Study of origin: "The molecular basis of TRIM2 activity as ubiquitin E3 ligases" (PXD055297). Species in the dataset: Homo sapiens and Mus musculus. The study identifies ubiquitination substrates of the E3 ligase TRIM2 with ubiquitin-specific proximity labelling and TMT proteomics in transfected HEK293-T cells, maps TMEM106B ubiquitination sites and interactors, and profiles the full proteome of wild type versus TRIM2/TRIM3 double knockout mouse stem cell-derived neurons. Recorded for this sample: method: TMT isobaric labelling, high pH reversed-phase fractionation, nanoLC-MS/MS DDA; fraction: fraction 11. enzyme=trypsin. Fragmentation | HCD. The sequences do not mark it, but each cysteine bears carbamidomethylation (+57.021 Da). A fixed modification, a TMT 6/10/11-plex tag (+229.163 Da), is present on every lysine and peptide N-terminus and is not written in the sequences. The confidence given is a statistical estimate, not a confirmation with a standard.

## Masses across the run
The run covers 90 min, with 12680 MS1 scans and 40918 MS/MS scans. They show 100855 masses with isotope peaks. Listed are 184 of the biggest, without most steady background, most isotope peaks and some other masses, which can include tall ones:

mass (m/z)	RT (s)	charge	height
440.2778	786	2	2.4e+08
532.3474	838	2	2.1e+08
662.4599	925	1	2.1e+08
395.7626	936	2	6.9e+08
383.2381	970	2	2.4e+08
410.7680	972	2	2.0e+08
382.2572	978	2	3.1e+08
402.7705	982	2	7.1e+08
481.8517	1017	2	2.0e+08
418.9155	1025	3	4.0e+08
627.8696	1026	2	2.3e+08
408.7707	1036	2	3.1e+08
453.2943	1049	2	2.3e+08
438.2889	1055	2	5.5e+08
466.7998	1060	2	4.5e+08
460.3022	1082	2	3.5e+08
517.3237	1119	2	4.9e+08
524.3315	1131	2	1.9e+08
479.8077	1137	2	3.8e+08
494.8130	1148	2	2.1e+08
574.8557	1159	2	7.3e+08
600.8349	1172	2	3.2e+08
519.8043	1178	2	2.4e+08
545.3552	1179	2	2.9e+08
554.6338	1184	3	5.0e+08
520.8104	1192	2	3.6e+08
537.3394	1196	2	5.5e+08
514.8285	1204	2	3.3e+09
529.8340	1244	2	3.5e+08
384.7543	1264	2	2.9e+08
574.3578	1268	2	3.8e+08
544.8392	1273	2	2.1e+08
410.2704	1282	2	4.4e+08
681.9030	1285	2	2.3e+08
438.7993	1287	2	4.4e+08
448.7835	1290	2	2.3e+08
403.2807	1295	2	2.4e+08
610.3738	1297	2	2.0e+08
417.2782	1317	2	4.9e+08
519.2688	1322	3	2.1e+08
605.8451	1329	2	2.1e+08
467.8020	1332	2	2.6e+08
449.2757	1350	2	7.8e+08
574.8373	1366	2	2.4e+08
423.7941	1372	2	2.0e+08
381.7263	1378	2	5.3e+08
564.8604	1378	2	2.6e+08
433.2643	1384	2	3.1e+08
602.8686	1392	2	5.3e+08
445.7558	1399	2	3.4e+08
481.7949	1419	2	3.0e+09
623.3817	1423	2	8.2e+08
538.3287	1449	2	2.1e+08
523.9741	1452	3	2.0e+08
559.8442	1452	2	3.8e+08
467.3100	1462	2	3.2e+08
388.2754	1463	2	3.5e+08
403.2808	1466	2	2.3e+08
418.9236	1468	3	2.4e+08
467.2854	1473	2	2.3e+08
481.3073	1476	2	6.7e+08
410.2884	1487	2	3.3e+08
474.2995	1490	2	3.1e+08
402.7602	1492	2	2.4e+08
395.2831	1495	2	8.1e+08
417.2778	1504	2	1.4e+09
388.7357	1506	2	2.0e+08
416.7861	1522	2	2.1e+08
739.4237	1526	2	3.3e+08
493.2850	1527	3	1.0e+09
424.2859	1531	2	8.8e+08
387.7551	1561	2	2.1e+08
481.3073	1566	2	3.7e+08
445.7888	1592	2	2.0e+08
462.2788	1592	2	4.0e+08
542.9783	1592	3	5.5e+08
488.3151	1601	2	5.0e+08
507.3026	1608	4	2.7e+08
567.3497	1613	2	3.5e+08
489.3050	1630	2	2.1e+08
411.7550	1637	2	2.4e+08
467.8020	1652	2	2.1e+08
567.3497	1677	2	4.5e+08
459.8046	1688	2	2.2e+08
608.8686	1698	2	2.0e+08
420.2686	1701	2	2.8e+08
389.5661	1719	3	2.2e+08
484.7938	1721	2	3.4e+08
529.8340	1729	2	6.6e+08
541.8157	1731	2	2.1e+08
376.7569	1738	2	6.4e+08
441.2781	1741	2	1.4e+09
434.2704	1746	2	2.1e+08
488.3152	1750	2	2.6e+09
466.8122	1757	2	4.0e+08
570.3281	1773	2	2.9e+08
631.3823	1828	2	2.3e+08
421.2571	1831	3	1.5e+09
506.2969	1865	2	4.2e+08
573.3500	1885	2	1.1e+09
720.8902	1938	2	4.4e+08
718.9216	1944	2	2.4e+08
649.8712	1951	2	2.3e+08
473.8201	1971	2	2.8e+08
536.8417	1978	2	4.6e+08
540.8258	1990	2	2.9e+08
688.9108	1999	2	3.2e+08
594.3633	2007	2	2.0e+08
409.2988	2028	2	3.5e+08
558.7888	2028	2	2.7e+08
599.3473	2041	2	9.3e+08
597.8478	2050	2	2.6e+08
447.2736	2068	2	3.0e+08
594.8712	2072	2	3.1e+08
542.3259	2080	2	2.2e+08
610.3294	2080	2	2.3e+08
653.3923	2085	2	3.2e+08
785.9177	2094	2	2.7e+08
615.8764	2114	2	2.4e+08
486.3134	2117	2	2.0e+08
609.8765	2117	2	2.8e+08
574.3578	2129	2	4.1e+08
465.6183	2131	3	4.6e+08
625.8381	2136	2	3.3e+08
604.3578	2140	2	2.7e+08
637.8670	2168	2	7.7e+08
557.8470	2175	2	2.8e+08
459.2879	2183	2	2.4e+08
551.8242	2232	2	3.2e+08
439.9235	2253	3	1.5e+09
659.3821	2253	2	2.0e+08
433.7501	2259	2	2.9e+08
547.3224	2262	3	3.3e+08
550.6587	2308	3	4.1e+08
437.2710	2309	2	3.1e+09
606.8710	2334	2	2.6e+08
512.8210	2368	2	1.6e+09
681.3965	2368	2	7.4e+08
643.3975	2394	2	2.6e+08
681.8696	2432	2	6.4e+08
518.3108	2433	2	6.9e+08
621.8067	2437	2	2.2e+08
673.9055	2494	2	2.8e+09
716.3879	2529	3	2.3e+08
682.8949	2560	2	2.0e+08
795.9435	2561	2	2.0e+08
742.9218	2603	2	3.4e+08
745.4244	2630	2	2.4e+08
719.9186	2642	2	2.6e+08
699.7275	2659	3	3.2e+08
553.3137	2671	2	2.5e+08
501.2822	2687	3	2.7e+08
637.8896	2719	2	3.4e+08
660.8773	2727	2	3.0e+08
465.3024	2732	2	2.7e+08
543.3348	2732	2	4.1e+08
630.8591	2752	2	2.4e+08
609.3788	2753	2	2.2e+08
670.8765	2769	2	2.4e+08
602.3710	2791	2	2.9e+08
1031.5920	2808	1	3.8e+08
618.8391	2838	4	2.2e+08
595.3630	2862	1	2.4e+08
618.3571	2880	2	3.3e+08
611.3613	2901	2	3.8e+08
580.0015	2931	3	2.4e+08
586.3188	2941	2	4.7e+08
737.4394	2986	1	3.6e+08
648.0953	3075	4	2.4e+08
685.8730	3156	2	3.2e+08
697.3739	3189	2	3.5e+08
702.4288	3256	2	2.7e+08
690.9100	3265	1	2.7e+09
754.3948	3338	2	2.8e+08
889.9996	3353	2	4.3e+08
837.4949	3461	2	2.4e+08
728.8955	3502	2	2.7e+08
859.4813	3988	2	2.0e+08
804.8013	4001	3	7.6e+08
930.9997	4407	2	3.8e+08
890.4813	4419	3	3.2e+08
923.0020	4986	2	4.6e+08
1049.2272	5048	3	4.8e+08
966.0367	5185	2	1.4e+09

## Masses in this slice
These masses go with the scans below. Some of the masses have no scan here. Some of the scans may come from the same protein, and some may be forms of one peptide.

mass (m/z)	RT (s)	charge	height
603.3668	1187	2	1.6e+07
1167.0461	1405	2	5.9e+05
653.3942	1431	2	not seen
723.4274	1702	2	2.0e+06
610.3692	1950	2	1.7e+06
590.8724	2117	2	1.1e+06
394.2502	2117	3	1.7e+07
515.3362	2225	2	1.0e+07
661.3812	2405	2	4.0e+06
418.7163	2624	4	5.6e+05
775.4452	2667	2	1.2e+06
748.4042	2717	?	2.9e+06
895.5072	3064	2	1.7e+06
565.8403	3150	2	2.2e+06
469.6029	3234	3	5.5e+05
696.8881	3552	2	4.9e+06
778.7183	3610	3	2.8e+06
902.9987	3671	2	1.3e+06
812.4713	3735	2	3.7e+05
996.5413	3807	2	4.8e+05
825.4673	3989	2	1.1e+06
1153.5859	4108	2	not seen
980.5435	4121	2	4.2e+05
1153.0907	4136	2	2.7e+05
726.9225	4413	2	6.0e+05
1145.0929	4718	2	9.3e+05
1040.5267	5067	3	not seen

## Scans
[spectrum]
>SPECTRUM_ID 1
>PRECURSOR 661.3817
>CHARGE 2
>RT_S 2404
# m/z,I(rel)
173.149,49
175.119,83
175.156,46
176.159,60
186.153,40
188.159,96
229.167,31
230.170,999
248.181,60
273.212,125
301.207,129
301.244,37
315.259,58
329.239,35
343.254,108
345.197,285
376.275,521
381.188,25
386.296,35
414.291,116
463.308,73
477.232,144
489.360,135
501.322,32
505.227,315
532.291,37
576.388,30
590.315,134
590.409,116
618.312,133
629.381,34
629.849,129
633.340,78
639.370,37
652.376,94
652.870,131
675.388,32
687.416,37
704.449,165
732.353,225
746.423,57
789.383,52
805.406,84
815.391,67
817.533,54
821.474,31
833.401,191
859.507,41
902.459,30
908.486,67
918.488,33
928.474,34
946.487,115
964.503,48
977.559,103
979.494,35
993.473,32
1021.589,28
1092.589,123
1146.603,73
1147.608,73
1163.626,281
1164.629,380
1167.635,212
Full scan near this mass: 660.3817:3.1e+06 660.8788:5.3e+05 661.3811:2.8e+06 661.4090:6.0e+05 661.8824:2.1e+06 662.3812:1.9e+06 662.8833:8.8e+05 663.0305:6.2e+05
Top candidate: DCINTIK (secure, 99%)
Source protein: Mitochondrial outer membrane protein SLC25A46 (Slc25a46, Q9CQS4)
Ions assigned: {"y1+": 376.275, "y2+": 489.360, "y3+": 590.409, "y4+": 704.449, "y5+": 817.533, "y6+": 977.559, "b1+": 345.197, "b2+": 505.227, "b3+": 618.312, "b4+": 732.353, "b5+": 833.401, "b6+": 946.487, "b5-H2O+": 815.391, "b6-H2O+": 928.474, "a2+": 477.232, "a3+": 590.315, "a5+": 805.406, "a6+": 918.488, "precursor-H2O++": 652.376, "precursor-NH3++": 652.870, "whole tag": 230.170}

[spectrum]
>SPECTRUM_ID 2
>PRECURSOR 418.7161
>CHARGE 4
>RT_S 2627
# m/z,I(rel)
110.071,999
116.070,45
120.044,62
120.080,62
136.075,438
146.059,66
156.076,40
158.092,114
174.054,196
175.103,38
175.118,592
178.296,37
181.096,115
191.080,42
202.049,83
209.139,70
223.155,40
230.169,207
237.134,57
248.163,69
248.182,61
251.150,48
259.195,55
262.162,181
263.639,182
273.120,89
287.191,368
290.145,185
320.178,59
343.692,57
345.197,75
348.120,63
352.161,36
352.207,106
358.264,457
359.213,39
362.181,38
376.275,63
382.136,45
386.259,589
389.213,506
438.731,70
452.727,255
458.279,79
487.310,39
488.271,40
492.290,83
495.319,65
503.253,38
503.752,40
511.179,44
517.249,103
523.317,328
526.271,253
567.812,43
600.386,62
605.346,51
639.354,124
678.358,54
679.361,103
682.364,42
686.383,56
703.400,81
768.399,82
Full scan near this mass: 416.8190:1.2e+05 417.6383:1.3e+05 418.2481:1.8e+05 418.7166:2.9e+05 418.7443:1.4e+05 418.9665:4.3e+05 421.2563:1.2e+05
Top candidate: GVHYW[Dioxidation]ELHVDR (probable, 90%)
Source protein: Tripartite motif-containing protein 67 (Trim67, Q505D9)
Ions assigned: {"y1+": 175.118, "y2+": 290.145, "y3+": 389.213, "y4+": 526.271, "y4++": 263.639, "y5+": 639.354, "y5++": 320.178, "y6+": 768.399, "b1+": 287.191, "b2+": 386.259, "b3+": 523.317, "b3++": 262.162, "b4+": 686.383, "b4++": 343.692, "b5++": 452.727, "b6++": 517.249, "y1-NH3+": 158.092, "y2-NH3+": 273.120, "a1+": 259.195, "a2+": 358.264, "a3+": 495.319, "internal VH-CO": 209.139, "internal LH-CO": 223.155, "internal VH": 237.134, "internal LH": 251.150, "internal W[Dioxidation]E": 348.120, "internal HVD": 352.161, "internal YW[Dioxidation]": 382.136, "internal YW[Dioxidation]E": 511.179, "imm. H": 110.071, "imm. Y": 136.075, "whole tag": 230.169}

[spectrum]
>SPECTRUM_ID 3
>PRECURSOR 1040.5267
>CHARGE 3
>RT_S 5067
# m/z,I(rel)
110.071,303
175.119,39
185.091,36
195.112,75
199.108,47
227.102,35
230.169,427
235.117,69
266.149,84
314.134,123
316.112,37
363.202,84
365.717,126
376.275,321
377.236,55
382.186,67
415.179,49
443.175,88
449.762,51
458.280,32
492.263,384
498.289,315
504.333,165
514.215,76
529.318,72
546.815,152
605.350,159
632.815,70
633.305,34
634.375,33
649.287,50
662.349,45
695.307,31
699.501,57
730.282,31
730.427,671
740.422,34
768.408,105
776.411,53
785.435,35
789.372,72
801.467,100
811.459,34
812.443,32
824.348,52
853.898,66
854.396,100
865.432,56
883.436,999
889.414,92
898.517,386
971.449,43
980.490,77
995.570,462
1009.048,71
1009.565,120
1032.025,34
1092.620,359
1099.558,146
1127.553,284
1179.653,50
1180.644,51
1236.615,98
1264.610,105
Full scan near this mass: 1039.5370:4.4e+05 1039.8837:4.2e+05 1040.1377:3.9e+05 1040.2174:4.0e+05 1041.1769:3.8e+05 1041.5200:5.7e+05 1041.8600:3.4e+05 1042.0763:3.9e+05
Top candidate: FDIYDPFHPTDEAYSPPPAPEQK (probable, 90%)
Source protein: Splicing factor, arginine/serine-rich 19 (Scaf1, Q5U4C3)
Ions assigned: {"y1+": 376.275, "y2+": 504.333, "y4+": 730.427, "y4++": 365.717, "y5+": 801.467, "y6+": 898.517, "y6++": 449.762, "y7+": 995.570, "y7++": 498.289, "y8+": 1092.620, "y8++": 546.815, "y9+": 1179.653, "b1+": 377.236, "b2+": 492.263, "b3+": 605.350, "b4+": 768.408, "b5+": 883.436, "b6+": 980.490, "b7+": 1127.553, "b8+": 1264.610, "b8++": 632.815, "b11++": 789.372, "b12++": 853.898, "b13++": 889.414, "b5-H2O+": 865.432, "a7+": 1099.558, "a8+": 1236.615, "internal SP": 185.091, "internal PP": 195.112, "internal PT": 199.108, "internal PE": 227.102, "internal HP": 235.117, "internal PPA": 266.149, "internal PTD": 314.134, "internal DEA": 316.112, "internal PPPA": 363.202, "internal PFH": 382.186, "internal PTDE": 443.175, "internal PTDEA": 514.215, "imm. H": 110.071, "whole tag": 230.169, "b12++ isotope": 854.396}

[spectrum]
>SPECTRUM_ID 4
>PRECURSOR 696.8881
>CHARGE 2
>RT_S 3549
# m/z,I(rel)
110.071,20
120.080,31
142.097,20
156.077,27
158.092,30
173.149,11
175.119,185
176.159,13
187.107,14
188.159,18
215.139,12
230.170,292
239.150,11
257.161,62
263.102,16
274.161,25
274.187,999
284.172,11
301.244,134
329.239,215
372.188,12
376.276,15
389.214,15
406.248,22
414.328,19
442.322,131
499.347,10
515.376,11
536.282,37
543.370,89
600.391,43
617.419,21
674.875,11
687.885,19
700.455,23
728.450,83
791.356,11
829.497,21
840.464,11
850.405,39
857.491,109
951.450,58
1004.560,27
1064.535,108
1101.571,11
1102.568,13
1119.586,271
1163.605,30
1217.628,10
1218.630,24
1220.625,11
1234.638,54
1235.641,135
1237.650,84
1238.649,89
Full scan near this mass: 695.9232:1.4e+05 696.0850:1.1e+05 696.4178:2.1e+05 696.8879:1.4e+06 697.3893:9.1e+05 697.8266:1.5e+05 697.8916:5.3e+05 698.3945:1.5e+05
Top candidate: VLTGQEFDVR (secure, 99%)
Source protein: Glycerol-3-phosphate dehydrogenase, mitochondrial (Gpd2, Q64521)
Ions assigned: {"y1+": 175.119, "y2+": 274.187, "y3+": 389.214, "y4+": 536.282, "y7+": 850.405, "y8+": 951.450, "y9+": 1064.535, "b1+": 329.239, "b2+": 442.322, "b3+": 543.370, "b4+": 600.391, "b5+": 728.450, "b6+": 857.491, "b7+": 1004.560, "b8+": 1119.586, "y1-NH3+": 158.092, "y2-NH3+": 257.161, "y3-NH3+": 372.188, "b6-NH3+": 840.464, "b8-H2O+": 1101.571, "b8-NH3+": 1102.568, "a1+": 301.244, "a2+": 414.328, "a3+": 515.376, "a5+": 700.455, "a6+": 829.497, "precursor-H2O++": 687.885, "internal LT": 215.139, "internal FD": 263.102, "imm. F": 120.080, "whole tag": 230.170}

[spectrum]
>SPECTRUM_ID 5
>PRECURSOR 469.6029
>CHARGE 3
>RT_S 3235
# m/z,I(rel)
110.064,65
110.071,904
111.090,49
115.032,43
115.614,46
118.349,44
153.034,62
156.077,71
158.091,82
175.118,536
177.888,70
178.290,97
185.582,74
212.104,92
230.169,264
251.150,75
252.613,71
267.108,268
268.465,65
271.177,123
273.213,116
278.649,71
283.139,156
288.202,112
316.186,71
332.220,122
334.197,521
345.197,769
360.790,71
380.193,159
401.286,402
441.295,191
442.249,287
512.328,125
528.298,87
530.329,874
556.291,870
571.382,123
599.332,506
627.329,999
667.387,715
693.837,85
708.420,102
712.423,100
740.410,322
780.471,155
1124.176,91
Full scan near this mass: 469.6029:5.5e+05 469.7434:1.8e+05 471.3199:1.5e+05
Top candidate: DPNALHEILR (secure, 99%)
Source protein: Cell cycle checkpoint protein RAD17 (Rad17, Q6NXW6)
Ions assigned: {"y1+": 175.118, "y2+": 288.202, "y3+": 401.286, "y4+": 530.329, "y5+": 667.387, "y5++": 334.197, "y6+": 780.471, "b1+": 345.197, "b2+": 442.249, "b3+": 556.291, "b4+": 627.329, "b5+": 740.410, "y1-NH3+": 158.091, "y2-NH3+": 271.177, "a3+": 528.298, "a4+": 599.332, "internal PN": 212.104, "internal LH": 251.150, "internal HE": 267.108, "internal PNA": 283.139, "internal LHE": 380.193, "imm. H": 110.071, "whole tag": 230.169}

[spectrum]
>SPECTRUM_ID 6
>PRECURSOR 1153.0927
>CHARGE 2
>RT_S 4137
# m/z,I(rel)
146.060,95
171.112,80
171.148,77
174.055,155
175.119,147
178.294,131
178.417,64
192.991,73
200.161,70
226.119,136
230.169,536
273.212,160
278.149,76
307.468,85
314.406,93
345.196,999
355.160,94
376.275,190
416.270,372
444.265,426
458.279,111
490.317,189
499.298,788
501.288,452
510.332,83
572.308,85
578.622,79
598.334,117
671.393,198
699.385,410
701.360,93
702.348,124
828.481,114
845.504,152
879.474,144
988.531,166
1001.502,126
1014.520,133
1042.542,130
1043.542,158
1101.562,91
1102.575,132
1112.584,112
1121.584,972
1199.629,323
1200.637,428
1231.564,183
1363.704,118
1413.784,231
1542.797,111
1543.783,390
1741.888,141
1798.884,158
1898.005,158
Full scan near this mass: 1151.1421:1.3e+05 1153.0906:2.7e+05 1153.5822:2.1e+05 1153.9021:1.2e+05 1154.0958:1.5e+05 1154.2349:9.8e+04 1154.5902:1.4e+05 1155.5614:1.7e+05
Top candidate: DVGPTPM[Oxidation]YPPTYLEPGIGR (secure, 99%)
Source protein: LIM domain-binding protein 1 (Ldb1, P70662)
Ions assigned: {"y1+": 175.119, "y5+": 499.298, "y10+": 1102.575, "y11+": 1199.629, "b1+": 345.196, "b2+": 444.265, "b3+": 501.288, "b4+": 598.334, "b5+": 699.385, "y14-CH4SO+": 1542.797, "b7-CH4SO+": 879.474, "b8-CH4SO+": 1042.542, "a2+": 416.270, "a5+": 671.393, "internal PPTYL": 572.308, "whole tag": 230.169, "b8-CH4SO+ isotope": 1043.542, "y11+ isotope": 1200.637}

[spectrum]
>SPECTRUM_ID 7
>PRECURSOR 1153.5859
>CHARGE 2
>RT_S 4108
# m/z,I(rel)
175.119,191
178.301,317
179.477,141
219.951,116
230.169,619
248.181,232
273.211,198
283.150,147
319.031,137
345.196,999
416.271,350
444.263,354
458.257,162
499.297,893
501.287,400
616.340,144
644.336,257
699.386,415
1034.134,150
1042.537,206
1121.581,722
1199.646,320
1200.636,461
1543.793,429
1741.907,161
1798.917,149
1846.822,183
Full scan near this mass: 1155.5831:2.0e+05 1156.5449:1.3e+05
Top candidate: DVGPTPM[Oxidation]YPPTYLEPGIGR via the M+1 peak (probable, 85%); or something else (outside chance, 15%)
Source protein: LIM domain-binding protein 1 (Ldb1, P70662)
Ions assigned: {"y1+": 175.119, "y5+": 499.297, "y11+": 1199.646, "b1+": 345.196, "b2+": 444.263, "b3+": 501.287, "b5+": 699.386, "b8-CH4SO+": 1042.537, "a2+": 416.271, "whole tag": 230.169}

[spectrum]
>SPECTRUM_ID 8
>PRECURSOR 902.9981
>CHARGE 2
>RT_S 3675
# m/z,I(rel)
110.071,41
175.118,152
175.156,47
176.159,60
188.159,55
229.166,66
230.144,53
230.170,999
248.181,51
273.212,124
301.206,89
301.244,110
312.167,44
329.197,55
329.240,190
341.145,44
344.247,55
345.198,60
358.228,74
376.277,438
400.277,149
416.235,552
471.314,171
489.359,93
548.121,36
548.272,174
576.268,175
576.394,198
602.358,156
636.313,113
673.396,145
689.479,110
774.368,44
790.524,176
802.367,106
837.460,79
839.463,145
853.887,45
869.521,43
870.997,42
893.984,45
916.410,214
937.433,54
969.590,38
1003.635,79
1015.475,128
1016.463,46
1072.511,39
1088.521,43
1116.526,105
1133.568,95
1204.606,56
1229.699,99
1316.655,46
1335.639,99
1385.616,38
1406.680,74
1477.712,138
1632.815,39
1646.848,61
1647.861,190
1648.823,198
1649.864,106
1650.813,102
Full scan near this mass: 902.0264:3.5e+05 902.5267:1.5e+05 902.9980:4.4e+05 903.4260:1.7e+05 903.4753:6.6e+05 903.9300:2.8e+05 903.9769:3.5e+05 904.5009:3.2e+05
Top candidate: ADCPENVTLSLK (secure, 99%)
Source protein: Interferon-stimulated 20 kDa exonuclease-like 2 (Isg20l2, Q3U1G5)
Ions assigned: {"y1+": 376.277, "y2+": 489.359, "y3+": 576.394, "y4+": 689.479, "y5+": 790.524, "y7+": 1003.635, "b1+": 301.206, "b2+": 416.235, "b3+": 576.268, "b5+": 802.367, "b6+": 916.410, "b7+": 1015.475, "b8+": 1116.526, "b10+": 1316.655, "a1+": 273.212, "a3+": 548.272, "a5+": 774.368, "precursor-H2O++": 893.984, "internal PEN": 341.145, "whole tag": 230.170}
Apparently also in the isolation window: VAAMAPVTAEGFQER/2 at m/z 903.47, with y1+ 175.118, b2+ 400.277, b3+ 471.314, b4+ 602.358, y5+ 636.313, b5+ 673.396, b7+ 869.521, y10+ 1133.568, y11+ 1204.606, y12+ 1335.639, y13+ 1406.680, y14+ 1477.712

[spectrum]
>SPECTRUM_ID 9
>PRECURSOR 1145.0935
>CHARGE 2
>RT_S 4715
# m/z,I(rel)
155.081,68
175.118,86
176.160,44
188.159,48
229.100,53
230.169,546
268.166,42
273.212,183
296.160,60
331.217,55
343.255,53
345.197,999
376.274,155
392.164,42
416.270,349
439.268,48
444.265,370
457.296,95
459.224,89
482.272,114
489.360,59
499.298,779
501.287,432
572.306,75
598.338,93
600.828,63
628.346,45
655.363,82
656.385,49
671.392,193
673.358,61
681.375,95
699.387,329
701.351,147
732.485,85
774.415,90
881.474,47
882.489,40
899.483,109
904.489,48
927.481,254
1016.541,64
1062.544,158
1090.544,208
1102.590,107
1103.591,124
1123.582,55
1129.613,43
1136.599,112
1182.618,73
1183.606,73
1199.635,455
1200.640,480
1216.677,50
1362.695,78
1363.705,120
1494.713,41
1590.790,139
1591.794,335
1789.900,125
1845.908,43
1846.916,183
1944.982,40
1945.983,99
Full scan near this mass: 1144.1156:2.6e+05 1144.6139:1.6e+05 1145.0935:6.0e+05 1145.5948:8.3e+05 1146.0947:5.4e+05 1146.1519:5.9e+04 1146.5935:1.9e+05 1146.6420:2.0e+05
Relative to scan 6, the neutral mass is about 16.00 Da lighter. Shared peaks include scan 6's b2+, b3+, b4+, b5+, y1+, y5+, y10+ and y11+.
Top candidate: DVGPTPMYPPTYLEPGIGR (secure, 99%)
Source protein: LIM domain-binding protein 1 (Ldb1, P70662)
Ions assigned: {"y1+": 175.118, "y5+": 499.298, "y6+": 628.346, "y8+": 904.489, "y10+": 1102.590, "y11+": 1199.635, "y12+": 1362.695, "y14+": 1590.790, "y17+": 1845.908, "b1+": 345.197, "b2+": 444.265, "b3+": 501.287, "b4+": 598.338, "b5+": 699.387, "b7+": 927.481, "b8+": 1090.544, "y5-NH3+": 482.272, "y11-NH3+": 1182.618, "b5-H2O+": 681.375, "a2+": 416.270, "a5+": 671.392, "a7+": 899.483, "a8+": 1062.544, "internal GP": 155.081, "internal PM": 229.100, "internal PGI": 268.166, "internal PTP": 296.160, "internal PMY": 392.164, "internal YPPT": 459.224, "internal PPTYL": 572.306, "internal PPTYLE": 701.351, "whole tag": 230.169, "y10+ isotope": 1103.591, "y11+ isotope": 1200.640, "y12+ isotope": 1363.705}

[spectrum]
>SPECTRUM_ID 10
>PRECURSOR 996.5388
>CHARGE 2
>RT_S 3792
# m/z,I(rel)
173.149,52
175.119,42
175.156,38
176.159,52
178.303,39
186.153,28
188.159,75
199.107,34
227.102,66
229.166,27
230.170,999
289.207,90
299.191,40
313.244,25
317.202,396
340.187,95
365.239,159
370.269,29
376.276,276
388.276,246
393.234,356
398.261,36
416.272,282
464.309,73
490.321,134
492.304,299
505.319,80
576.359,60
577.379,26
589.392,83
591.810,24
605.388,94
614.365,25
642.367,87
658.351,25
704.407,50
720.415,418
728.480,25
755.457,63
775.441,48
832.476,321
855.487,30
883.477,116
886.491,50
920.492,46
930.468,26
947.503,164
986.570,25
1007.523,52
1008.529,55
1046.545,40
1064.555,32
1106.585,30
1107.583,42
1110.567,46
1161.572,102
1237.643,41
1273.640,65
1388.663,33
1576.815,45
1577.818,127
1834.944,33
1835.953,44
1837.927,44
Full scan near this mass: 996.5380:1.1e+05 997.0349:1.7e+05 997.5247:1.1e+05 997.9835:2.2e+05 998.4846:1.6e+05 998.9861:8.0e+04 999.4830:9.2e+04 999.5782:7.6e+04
Top candidate: SVPELMVSSEQAEK (secure, 99%)
Source protein: RNA polymerase II subunit A C-terminal domain phosphatase (Ctdp1, Q7TSG2)
Ions assigned: {"y1+": 376.276, "y2+": 505.319, "y3+": 576.359, "y6+": 920.492, "y7+": 1007.523, "y8+": 1106.585, "y9+": 1237.643, "y12+": 1576.815, "b1+": 317.202, "b2+": 416.272, "b4+": 642.367, "b5+": 755.457, "b6+": 886.491, "b2-H2O+": 398.261, "a1+": 289.207, "a2+": 388.276, "internal PEL": 340.187, "whole tag": 230.170, "y7+ isotope": 1008.529, "y8+ isotope": 1107.583}

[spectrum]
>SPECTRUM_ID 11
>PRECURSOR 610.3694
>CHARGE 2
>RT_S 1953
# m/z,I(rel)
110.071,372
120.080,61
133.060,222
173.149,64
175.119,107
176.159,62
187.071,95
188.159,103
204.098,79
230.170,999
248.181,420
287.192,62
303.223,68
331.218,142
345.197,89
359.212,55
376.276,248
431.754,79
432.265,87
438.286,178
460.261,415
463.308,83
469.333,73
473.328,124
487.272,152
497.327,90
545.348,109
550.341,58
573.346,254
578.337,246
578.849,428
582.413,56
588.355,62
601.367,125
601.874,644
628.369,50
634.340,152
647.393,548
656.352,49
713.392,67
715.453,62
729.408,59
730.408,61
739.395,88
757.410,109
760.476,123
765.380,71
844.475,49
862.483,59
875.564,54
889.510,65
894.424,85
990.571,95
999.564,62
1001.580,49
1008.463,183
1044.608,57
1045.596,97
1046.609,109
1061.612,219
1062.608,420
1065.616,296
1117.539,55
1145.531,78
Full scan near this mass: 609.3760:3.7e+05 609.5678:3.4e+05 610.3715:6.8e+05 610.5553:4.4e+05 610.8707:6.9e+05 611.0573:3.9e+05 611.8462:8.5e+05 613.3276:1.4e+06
Top candidate: TELPSSK (secure, 99%)
Source protein: AHNAK nucleoprotein 2 (Ahnak2, A0A7N9VR94)
Ions assigned: {"y1+": 376.276, "y2+": 463.308, "y3+": 550.341, "y4+": 647.393, "y5+": 760.476, "b1+": 331.218, "b2+": 460.261, "b3+": 573.346, "a1+": 303.223, "a2+": 432.265, "a3+": 545.348, "precursor-H2O++": 601.367, "whole tag": 230.170}

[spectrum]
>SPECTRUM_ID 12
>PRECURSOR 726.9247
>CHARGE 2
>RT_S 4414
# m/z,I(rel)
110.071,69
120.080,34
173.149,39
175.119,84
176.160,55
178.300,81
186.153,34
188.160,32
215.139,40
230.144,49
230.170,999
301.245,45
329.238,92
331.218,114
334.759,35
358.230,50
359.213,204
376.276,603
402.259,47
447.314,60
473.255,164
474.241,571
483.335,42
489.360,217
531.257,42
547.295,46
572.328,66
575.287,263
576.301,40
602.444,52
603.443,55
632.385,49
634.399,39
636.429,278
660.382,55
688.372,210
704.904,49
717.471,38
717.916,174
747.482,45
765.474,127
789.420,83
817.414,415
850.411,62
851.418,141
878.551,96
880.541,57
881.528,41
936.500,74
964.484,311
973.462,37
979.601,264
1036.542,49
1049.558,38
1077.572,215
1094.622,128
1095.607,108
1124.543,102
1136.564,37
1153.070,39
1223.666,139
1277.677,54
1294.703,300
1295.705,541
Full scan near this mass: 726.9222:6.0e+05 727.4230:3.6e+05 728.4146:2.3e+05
Top candidate: EDTLEFLK (secure, 99%)
Source protein: Condensin complex subunit 1 (Ncapd2, Q8K2Z4)
Ions assigned: {"y1+": 376.276, "y2+": 489.360, "y3+": 636.429, "y4+": 765.474, "y5+": 878.551, "y6+": 979.601, "y7+": 1094.622, "b1+": 359.213, "b2+": 474.241, "b3+": 575.287, "b4+": 688.372, "b5+": 817.414, "b6+": 964.484, "b7+": 1077.572, "a1+": 331.218, "a3+": 547.295, "a5+": 789.420, "precursor-H2O++": 717.916, "internal TL": 215.139, "imm. F": 120.080, "whole tag": 230.170}

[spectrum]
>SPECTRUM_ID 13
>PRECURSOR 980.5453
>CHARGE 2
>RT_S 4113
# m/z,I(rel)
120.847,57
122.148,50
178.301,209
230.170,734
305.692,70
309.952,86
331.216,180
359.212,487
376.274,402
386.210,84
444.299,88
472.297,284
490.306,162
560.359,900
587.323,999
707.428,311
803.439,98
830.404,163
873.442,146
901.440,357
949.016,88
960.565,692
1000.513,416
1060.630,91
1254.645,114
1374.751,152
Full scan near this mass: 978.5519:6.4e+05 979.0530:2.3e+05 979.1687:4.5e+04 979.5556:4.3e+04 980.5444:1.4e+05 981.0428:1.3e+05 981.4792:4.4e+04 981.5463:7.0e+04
Top candidate: ELN[Deamidated]GGEAVPGVFPSK (secure, 99%)
Source protein: RNA polymerase II subunit A C-terminal domain phosphatase (Ctdp1, Q7TSG2)
Ions assigned: {"y1+": 376.274, "y3+": 560.359, "y4+": 707.428, "y7+": 960.565, "b1+": 359.212, "b2+": 472.297, "b3+": 587.323, "b6+": 830.404, "b7+": 901.440, "b8+": 1000.513, "a1+": 331.216, "a2+": 444.299, "whole tag": 230.170}

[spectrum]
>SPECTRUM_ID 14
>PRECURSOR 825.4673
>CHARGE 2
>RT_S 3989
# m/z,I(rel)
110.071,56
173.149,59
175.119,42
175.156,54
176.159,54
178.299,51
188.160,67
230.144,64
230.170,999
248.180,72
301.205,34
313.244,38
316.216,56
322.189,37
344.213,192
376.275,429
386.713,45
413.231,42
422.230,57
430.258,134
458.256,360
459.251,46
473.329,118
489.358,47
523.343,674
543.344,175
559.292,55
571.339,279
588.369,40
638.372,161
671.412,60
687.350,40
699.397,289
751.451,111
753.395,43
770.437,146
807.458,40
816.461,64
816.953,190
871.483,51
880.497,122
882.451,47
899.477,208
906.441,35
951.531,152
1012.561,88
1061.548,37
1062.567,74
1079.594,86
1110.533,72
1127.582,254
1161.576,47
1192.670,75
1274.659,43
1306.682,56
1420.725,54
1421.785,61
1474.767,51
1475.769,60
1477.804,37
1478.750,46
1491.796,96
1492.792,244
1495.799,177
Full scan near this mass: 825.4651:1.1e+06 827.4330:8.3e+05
Top candidate: NNLQAELDFK (secure, 99%)
Source protein: Oxysterol-binding protein-related protein 5 (Osbpl5, Q9ER64)
Ions assigned: {"y1+": 376.275, "y2+": 523.343, "y3+": 638.372, "y4+": 751.451, "y5+": 880.497, "y6+": 951.531, "y7+": 1079.594, "y8+": 1192.670, "b1+": 344.213, "b2+": 458.256, "b3+": 571.339, "b4+": 699.397, "b5+": 770.437, "b6+": 899.477, "b7+": 1012.561, "b8+": 1127.582, "b9+": 1274.659, "y7-NH3+": 1062.567, "b6-NH3+": 882.451, "a1+": 316.216, "a2+": 430.258, "a3+": 543.344, "a6+": 871.483, "precursor-H2O++": 816.461, "precursor-NH3++": 816.953, "whole tag": 230.170}

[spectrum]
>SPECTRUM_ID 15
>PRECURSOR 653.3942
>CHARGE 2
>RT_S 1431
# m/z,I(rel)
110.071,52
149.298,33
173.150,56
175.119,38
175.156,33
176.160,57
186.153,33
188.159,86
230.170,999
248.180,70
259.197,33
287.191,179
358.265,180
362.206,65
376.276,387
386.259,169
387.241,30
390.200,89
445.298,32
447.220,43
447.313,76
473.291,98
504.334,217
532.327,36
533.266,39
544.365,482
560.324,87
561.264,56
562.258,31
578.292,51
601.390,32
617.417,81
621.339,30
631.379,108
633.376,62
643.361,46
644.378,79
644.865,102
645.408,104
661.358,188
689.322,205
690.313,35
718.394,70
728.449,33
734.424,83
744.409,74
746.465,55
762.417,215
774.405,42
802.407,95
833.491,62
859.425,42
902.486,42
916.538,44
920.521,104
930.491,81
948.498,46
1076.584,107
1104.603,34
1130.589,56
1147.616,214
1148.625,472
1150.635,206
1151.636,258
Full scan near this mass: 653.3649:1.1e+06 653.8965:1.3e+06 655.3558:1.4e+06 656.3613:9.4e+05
Top candidate: GVSSTTPAK (secure, 99%)
Source protein: Splicing factor, arginine/serine-rich 19 (Scaf1, Q5U4C3)
Ions assigned: {"y1+": 376.276, "y2+": 447.313, "y3+": 544.365, "y4+": 645.408, "y5+": 746.465, "y6+": 833.491, "y7+": 920.521, "b1+": 287.191, "b2+": 386.259, "b3+": 473.291, "b4+": 560.324, "b6+": 762.417, "y5-H2O+": 728.449, "b5-H2O+": 643.361, "b6-H2O+": 744.409, "a1+": 259.197, "a2+": 358.265, "a3+": 445.298, "a4+": 532.327, "a6+": 734.424, "precursor-H2O++": 644.378, "whole tag": 230.170}

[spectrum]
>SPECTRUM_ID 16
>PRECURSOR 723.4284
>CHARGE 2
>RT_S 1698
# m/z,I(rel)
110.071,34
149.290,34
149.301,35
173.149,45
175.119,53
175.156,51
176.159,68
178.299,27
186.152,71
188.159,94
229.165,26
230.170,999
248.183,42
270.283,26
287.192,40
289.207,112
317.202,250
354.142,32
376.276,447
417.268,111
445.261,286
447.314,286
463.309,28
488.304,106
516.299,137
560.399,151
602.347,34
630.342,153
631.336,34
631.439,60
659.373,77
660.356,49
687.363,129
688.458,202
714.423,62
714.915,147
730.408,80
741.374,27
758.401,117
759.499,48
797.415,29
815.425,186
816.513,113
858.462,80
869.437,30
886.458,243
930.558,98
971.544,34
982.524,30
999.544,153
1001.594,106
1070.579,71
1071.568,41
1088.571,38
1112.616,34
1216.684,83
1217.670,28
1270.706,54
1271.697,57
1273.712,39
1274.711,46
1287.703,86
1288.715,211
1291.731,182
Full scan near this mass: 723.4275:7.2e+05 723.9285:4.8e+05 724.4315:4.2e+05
Top candidate: SQANGAGALAK (secure, 99%)
Source protein: Poly(A)-specific ribonuclease PARN (Parn, Q8VDG3)
Ions assigned: {"y1+": 376.276, "y2+": 447.314, "y3+": 560.399, "y4+": 631.439, "y5+": 688.458, "y6+": 759.499, "y7+": 816.513, "y8+": 930.558, "y9+": 1001.594, "b1+": 317.202, "b2+": 445.261, "b3+": 516.299, "b4+": 630.342, "b5+": 687.363, "b6+": 758.401, "b7+": 815.425, "b8+": 886.458, "b9+": 999.544, "b10+": 1070.579, "b6-NH3+": 741.374, "b7-H2O+": 797.415, "b8-NH3+": 869.437, "b9-NH3+": 982.524, "a1+": 289.207, "a2+": 417.268, "a3+": 488.304, "a4+": 602.347, "a6+": 730.408, "a8+": 858.462, "a9+": 971.544, "precursor-H2O++": 714.423, "precursor-NH3++": 714.915, "whole tag": 230.170}

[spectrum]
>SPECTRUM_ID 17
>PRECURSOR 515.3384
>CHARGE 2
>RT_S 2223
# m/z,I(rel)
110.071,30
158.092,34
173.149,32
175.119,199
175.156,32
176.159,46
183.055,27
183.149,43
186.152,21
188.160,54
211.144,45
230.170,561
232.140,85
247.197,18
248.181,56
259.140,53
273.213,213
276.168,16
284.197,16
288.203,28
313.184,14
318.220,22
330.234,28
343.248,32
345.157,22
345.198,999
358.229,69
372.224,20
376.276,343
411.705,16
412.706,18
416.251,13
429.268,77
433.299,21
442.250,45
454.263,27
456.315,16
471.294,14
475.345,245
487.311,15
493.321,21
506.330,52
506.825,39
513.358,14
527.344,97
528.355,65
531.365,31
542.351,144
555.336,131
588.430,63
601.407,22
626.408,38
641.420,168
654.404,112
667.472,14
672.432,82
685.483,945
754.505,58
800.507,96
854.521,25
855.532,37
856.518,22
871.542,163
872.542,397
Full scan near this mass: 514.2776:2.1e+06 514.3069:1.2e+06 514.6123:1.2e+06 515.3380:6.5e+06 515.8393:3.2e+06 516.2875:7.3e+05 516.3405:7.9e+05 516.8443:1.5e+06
Top candidate: QAIVLTR (probable, 90%)
Source protein: Condensin complex subunit 1 (Ncapd2, Q8K2Z4)
Ions assigned: {"y1+": 175.119, "y2+": 276.168, "y5+": 601.407, "b1+": 358.229, "b2+": 429.268, "b3+": 542.351, "b4+": 641.420, "b5+": 754.505, "y1-NH3+": 158.092, "y2-NH3+": 259.140, "y3-NH3+": 372.224, "y4-NH3+": 471.294, "a1+": 330.234, "precursor-H2O++": 506.330, "precursor-NH3++": 506.825, "whole tag": 230.170}

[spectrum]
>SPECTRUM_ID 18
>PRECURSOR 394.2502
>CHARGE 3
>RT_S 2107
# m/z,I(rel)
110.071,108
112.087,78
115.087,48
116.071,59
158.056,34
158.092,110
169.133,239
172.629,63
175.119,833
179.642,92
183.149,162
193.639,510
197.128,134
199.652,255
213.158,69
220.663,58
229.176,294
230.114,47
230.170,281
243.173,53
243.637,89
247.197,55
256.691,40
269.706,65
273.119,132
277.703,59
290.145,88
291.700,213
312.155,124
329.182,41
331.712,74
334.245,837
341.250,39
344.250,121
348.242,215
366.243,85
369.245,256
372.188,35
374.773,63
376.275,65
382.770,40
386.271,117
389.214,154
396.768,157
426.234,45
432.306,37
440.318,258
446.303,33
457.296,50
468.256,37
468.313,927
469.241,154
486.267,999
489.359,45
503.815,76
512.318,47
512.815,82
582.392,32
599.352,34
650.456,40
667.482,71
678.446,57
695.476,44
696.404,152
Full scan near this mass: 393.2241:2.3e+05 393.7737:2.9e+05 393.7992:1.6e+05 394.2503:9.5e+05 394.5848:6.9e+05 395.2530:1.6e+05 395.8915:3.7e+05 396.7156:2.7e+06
Top candidate: RVPIPVDR (secure, 99%)
Source protein: Glycerol-3-phosphate dehydrogenase, mitochondrial (Gpd2, Q64521)
Ions assigned: {"y1+": 175.119, "y2+": 290.145, "y3+": 389.214, "y4+": 486.267, "y4++": 243.637, "y5+": 599.352, "y6+": 696.404, "b1+": 386.271, "b1++": 193.639, "b2++": 243.173, "b3+": 582.392, "b3++": 291.700, "b4+": 695.476, "b4++": 348.242, "b5++": 396.768, "b6++": 446.303, "b7++": 503.815, "y1-NH3+": 158.092, "y2-NH3+": 273.119, "y3-NH3+": 372.188, "y4-H2O+": 468.256, "y4-NH3+": 469.241, "b2-NH3+": 468.313, "b4-NH3+": 678.446, "a4+": 667.482, "internal VP-CO": 169.133, "internal VP": 197.128, "internal PVD": 312.155, "imm. R-NH3": 112.087, "whole tag": 230.170}

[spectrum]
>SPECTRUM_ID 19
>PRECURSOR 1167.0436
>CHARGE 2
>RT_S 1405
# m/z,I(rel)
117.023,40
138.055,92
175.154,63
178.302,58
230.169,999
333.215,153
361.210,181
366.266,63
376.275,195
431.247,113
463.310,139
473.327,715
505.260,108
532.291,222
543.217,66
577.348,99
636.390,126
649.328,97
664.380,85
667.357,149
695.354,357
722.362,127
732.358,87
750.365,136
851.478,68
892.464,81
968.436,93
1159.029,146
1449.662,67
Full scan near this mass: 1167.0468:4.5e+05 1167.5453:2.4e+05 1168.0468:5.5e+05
Top candidate: MSGGSTMSSGGGNTNNSNSK (secure, 99%)
Source protein: LIM domain-binding protein 1 (Ldb1, P70662)
Ions assigned: {"y1+": 376.275, "y2+": 463.310, "y3+": 577.348, "y4+": 664.380, "y6+": 892.464, "b1+": 361.210, "b3+": 505.260, "b6+": 750.365, "b8+": 968.436, "b6-H2O+": 732.358, "a1+": 333.215, "whole tag": 230.169}

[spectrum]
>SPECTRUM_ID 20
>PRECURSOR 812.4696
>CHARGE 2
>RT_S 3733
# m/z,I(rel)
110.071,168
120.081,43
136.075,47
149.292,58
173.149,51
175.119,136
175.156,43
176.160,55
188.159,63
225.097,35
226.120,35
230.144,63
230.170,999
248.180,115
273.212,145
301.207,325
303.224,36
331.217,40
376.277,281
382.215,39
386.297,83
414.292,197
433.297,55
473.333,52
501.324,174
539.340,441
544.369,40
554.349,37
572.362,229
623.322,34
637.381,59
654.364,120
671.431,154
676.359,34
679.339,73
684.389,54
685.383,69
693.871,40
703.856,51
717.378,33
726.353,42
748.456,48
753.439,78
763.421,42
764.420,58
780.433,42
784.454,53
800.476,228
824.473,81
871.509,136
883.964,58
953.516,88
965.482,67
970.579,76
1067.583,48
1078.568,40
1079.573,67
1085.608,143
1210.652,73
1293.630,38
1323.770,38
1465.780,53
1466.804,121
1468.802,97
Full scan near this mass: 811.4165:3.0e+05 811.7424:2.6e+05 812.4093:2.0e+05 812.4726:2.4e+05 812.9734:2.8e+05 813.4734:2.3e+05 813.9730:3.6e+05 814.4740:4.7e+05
Top candidate: AISAVEAVDYK (secure, 99%)
Source protein: PWWP domain-containing DNA repair factor 3A (Pwwp3a, Q6DID5)
Ions assigned: {"y1+": 376.277, "y2+": 539.340, "y3+": 654.364, "y4+": 753.439, "y5+": 824.473, "y6+": 953.516, "y9+": 1210.652, "b1+": 301.207, "b2+": 414.292, "b3+": 501.324, "b4+": 572.362, "b5+": 671.431, "b6+": 800.476, "b7+": 871.509, "b8+": 970.579, "b9+": 1085.608, "b4-H2O+": 554.349, "a1+": 273.212, "a2+": 386.297, "a3+": 473.333, "a4+": 544.369, "imm. Y": 136.075, "whole tag": 230.170}

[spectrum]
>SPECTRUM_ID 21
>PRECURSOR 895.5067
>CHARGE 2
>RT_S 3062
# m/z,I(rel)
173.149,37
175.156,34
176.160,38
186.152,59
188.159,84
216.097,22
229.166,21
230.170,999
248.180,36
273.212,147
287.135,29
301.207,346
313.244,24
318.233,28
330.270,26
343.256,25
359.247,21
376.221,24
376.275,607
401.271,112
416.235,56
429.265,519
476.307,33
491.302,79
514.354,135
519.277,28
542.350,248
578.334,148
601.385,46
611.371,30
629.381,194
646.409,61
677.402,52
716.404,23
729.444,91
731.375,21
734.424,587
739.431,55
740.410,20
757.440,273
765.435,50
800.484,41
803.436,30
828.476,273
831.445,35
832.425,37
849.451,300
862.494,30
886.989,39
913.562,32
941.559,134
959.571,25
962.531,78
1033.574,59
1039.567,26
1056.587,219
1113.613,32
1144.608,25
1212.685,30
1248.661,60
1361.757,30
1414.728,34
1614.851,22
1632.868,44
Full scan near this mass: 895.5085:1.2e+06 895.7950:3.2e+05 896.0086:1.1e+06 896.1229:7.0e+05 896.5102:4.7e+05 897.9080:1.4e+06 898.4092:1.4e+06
Top candidate: AQLSQALN[Deamidated]GVSDK (secure, 99%)
Source protein: Tripartite motif-containing protein 67 (Trim67, Q505D9)
Ions assigned: {"y1+": 376.275, "y2+": 491.302, "y3+": 578.334, "y4+": 677.402, "y5+": 734.424, "y6+": 849.451, "y7+": 962.531, "y8+": 1033.574, "y10+": 1248.661, "y11+": 1361.757, "b1+": 301.207, "b2+": 429.265, "b3+": 542.350, "b4+": 629.381, "b5+": 757.440, "b6+": 828.476, "b7+": 941.559, "b8+": 1056.587, "b9+": 1113.613, "b10+": 1212.685, "b12+": 1414.728, "y1-NH3+": 359.247, "y6-H2O+": 831.445, "y6-NH3+": 832.425, "y9-NH3+": 1144.608, "b4-H2O+": 611.371, "b5-H2O+": 739.431, "b5-NH3+": 740.410, "b8-NH3+": 1039.567, "a1+": 273.212, "a2+": 401.271, "a3+": 514.354, "a4+": 601.385, "a5+": 729.444, "a6+": 800.484, "a7+": 913.562, "precursor-NH3++": 886.989, "internal SQ": 216.097, "internal SQA": 287.135, "whole tag": 230.170}

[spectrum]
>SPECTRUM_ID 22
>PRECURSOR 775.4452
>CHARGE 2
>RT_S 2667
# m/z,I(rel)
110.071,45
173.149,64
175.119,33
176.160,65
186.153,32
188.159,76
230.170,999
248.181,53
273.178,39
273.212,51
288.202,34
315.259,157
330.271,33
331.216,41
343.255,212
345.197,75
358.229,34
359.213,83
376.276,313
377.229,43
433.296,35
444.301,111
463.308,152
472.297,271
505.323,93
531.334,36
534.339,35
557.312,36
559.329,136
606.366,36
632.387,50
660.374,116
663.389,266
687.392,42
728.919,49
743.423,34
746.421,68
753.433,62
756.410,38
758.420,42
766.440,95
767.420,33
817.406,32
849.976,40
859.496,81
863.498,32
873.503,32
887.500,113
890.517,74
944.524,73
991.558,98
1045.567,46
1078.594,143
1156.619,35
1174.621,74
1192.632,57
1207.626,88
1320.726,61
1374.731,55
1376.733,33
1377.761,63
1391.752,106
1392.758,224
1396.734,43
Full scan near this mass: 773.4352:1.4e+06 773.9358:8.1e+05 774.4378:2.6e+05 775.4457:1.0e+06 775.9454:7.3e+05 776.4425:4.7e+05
Top candidate: LESTNIGTEK (secure, 99%)
Source protein: Solute carrier family 35 member F5 (Slc35f5, Q8R314)
Ions assigned: {"y1+": 376.276, "y2+": 505.323, "y3+": 606.366, "y4+": 663.389, "y6+": 890.517, "y7+": 991.558, "y8+": 1078.594, "y9+": 1207.626, "b1+": 343.255, "b2+": 472.297, "b3+": 559.329, "b4+": 660.374, "b6+": 887.500, "b7+": 944.524, "b8+": 1045.567, "b9+": 1174.621, "b5-H2O+": 756.410, "b9-H2O+": 1156.619, "a1+": 315.259, "a2+": 444.301, "a3+": 531.334, "precursor-H2O++": 766.440, "whole tag": 230.170}

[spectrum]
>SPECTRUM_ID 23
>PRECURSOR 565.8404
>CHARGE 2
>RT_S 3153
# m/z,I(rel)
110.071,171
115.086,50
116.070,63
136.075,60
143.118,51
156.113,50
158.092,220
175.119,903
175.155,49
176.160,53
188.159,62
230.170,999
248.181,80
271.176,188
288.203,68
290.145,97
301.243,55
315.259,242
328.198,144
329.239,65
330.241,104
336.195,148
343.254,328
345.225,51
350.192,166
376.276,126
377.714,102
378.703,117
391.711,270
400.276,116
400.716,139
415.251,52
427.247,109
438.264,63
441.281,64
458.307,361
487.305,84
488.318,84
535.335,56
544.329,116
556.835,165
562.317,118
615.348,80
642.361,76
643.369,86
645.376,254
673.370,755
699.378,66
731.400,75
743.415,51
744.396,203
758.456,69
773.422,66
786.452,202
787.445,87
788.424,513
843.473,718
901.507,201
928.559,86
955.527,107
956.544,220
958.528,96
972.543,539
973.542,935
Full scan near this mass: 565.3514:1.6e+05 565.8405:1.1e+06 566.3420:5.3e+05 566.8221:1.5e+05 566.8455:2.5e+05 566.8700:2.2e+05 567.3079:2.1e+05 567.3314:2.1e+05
Top candidate: LGSGELGLR (secure, 99%)
Source protein: Anoctamin-8 (Ano8, Q6PB70)
Ions assigned: {"y1+": 175.119, "y2+": 288.203, "y3+": 345.225, "y4+": 458.307, "y7+": 731.400, "y8+": 788.424, "b1+": 343.254, "b2+": 400.276, "b3+": 487.305, "b4+": 544.329, "b5+": 673.370, "b6+": 786.452, "b7+": 843.473, "y1-NH3+": 158.092, "y2-NH3+": 271.176, "y3-NH3+": 328.198, "y4-NH3+": 441.281, "a1+": 315.259, "a5+": 645.376, "a6+": 758.456, "precursor-H2O++": 556.835, "whole tag": 230.170}

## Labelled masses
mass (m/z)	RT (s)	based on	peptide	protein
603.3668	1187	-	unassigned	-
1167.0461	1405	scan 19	MSGGSTMSSGGGNTNNSNSK	Ldb1
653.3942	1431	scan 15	GVSSTTPAK	Scaf1
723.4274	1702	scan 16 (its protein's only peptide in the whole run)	SQANGAGALAK	Parn (rests on one peptide)
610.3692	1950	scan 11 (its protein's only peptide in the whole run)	TELPSSK	Ahnak2 (rests on one peptide)
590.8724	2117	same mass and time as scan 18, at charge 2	RVPIPVDR	Gpd2
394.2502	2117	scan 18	RVPIPVDR	Gpd2
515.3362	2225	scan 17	QAIVLTR	Ncapd2
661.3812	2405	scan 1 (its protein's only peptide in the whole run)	DCINTIK	Slc25a46 (rests on one peptide)
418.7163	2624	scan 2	GVHYW[Dioxidation]ELHVDR	Trim67
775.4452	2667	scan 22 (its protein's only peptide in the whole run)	LESTNIGTEK	Slc35f5 (rests on one peptide)
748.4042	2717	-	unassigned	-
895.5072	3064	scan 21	AQLSQALN[Deamidated]GVSDK	Trim67
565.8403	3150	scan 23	LGSGELGLR	Ano8
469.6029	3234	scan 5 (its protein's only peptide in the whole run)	DPNALHEILR	Rad17 (rests on one peptide)
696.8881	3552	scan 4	VLTGQEFDVR	Gpd2
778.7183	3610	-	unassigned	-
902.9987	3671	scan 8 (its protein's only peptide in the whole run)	ADCPENVTLSLK	Isg20l2 (rests on one peptide)
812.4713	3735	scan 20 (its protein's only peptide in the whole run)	AISAVEAVDYK	Pwwp3a (rests on one peptide)
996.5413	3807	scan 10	SVPELMVSSEQAEK	Ctdp1
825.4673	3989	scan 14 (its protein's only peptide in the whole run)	NNLQAELDFK	Osbpl5 (rests on one peptide)
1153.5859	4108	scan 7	DVGPTPM[Oxidation]YPPTYLEPGIGR via the M+1 peak	Ldb1
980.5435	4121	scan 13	ELN[Deamidated]GGEAVPGVFPSK	Ctdp1
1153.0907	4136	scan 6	DVGPTPM[Oxidation]YPPTYLEPGIGR	Ldb1
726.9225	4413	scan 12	EDTLEFLK	Ncapd2
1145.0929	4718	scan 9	DVGPTPMYPPTYLEPGIGR	Ldb1
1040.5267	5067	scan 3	FDIYDPFHPTDEAYSPPPAPEQK	Scaf1

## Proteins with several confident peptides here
- Scans 2 and 21: 2 peptides of Tripartite motif-containing protein 67 (Trim67, Q505D9). These scans cover residues 336-348 and 634-644 of its 768 residues.
- Scans 3 and 15: 2 peptides of Splicing factor, arginine/serine-rich 19 (Scaf1, Q5U4C3). These scans cover residues 226-248 and 791-799 of its 1256 residues.
- Scans 4 and 18: 2 peptides of Glycerol-3-phosphate dehydrogenase, mitochondrial (Gpd2, Q64521). These scans cover residues 273-282 and 715-722 of its 727 residues.
- Scans 6, 7, 9 and 19: 2 peptides of LIM domain-binding protein 1 (Ldb1, P70662). These scans cover residues 41-59 and 301-320 of its 411 residues.
- Scans 10 and 13: 2 peptides of RNA polymerase II subunit A C-terminal domain phosphatase (Ctdp1, Q7TSG2). These scans cover residues 155-168 and 384-398 of its 960 residues.
- Scans 12 and 17: 2 peptides of Condensin complex subunit 1 (Ncapd2, Q8K2Z4). These scans cover residues 79-86 and 529-535 of its 1392 residues.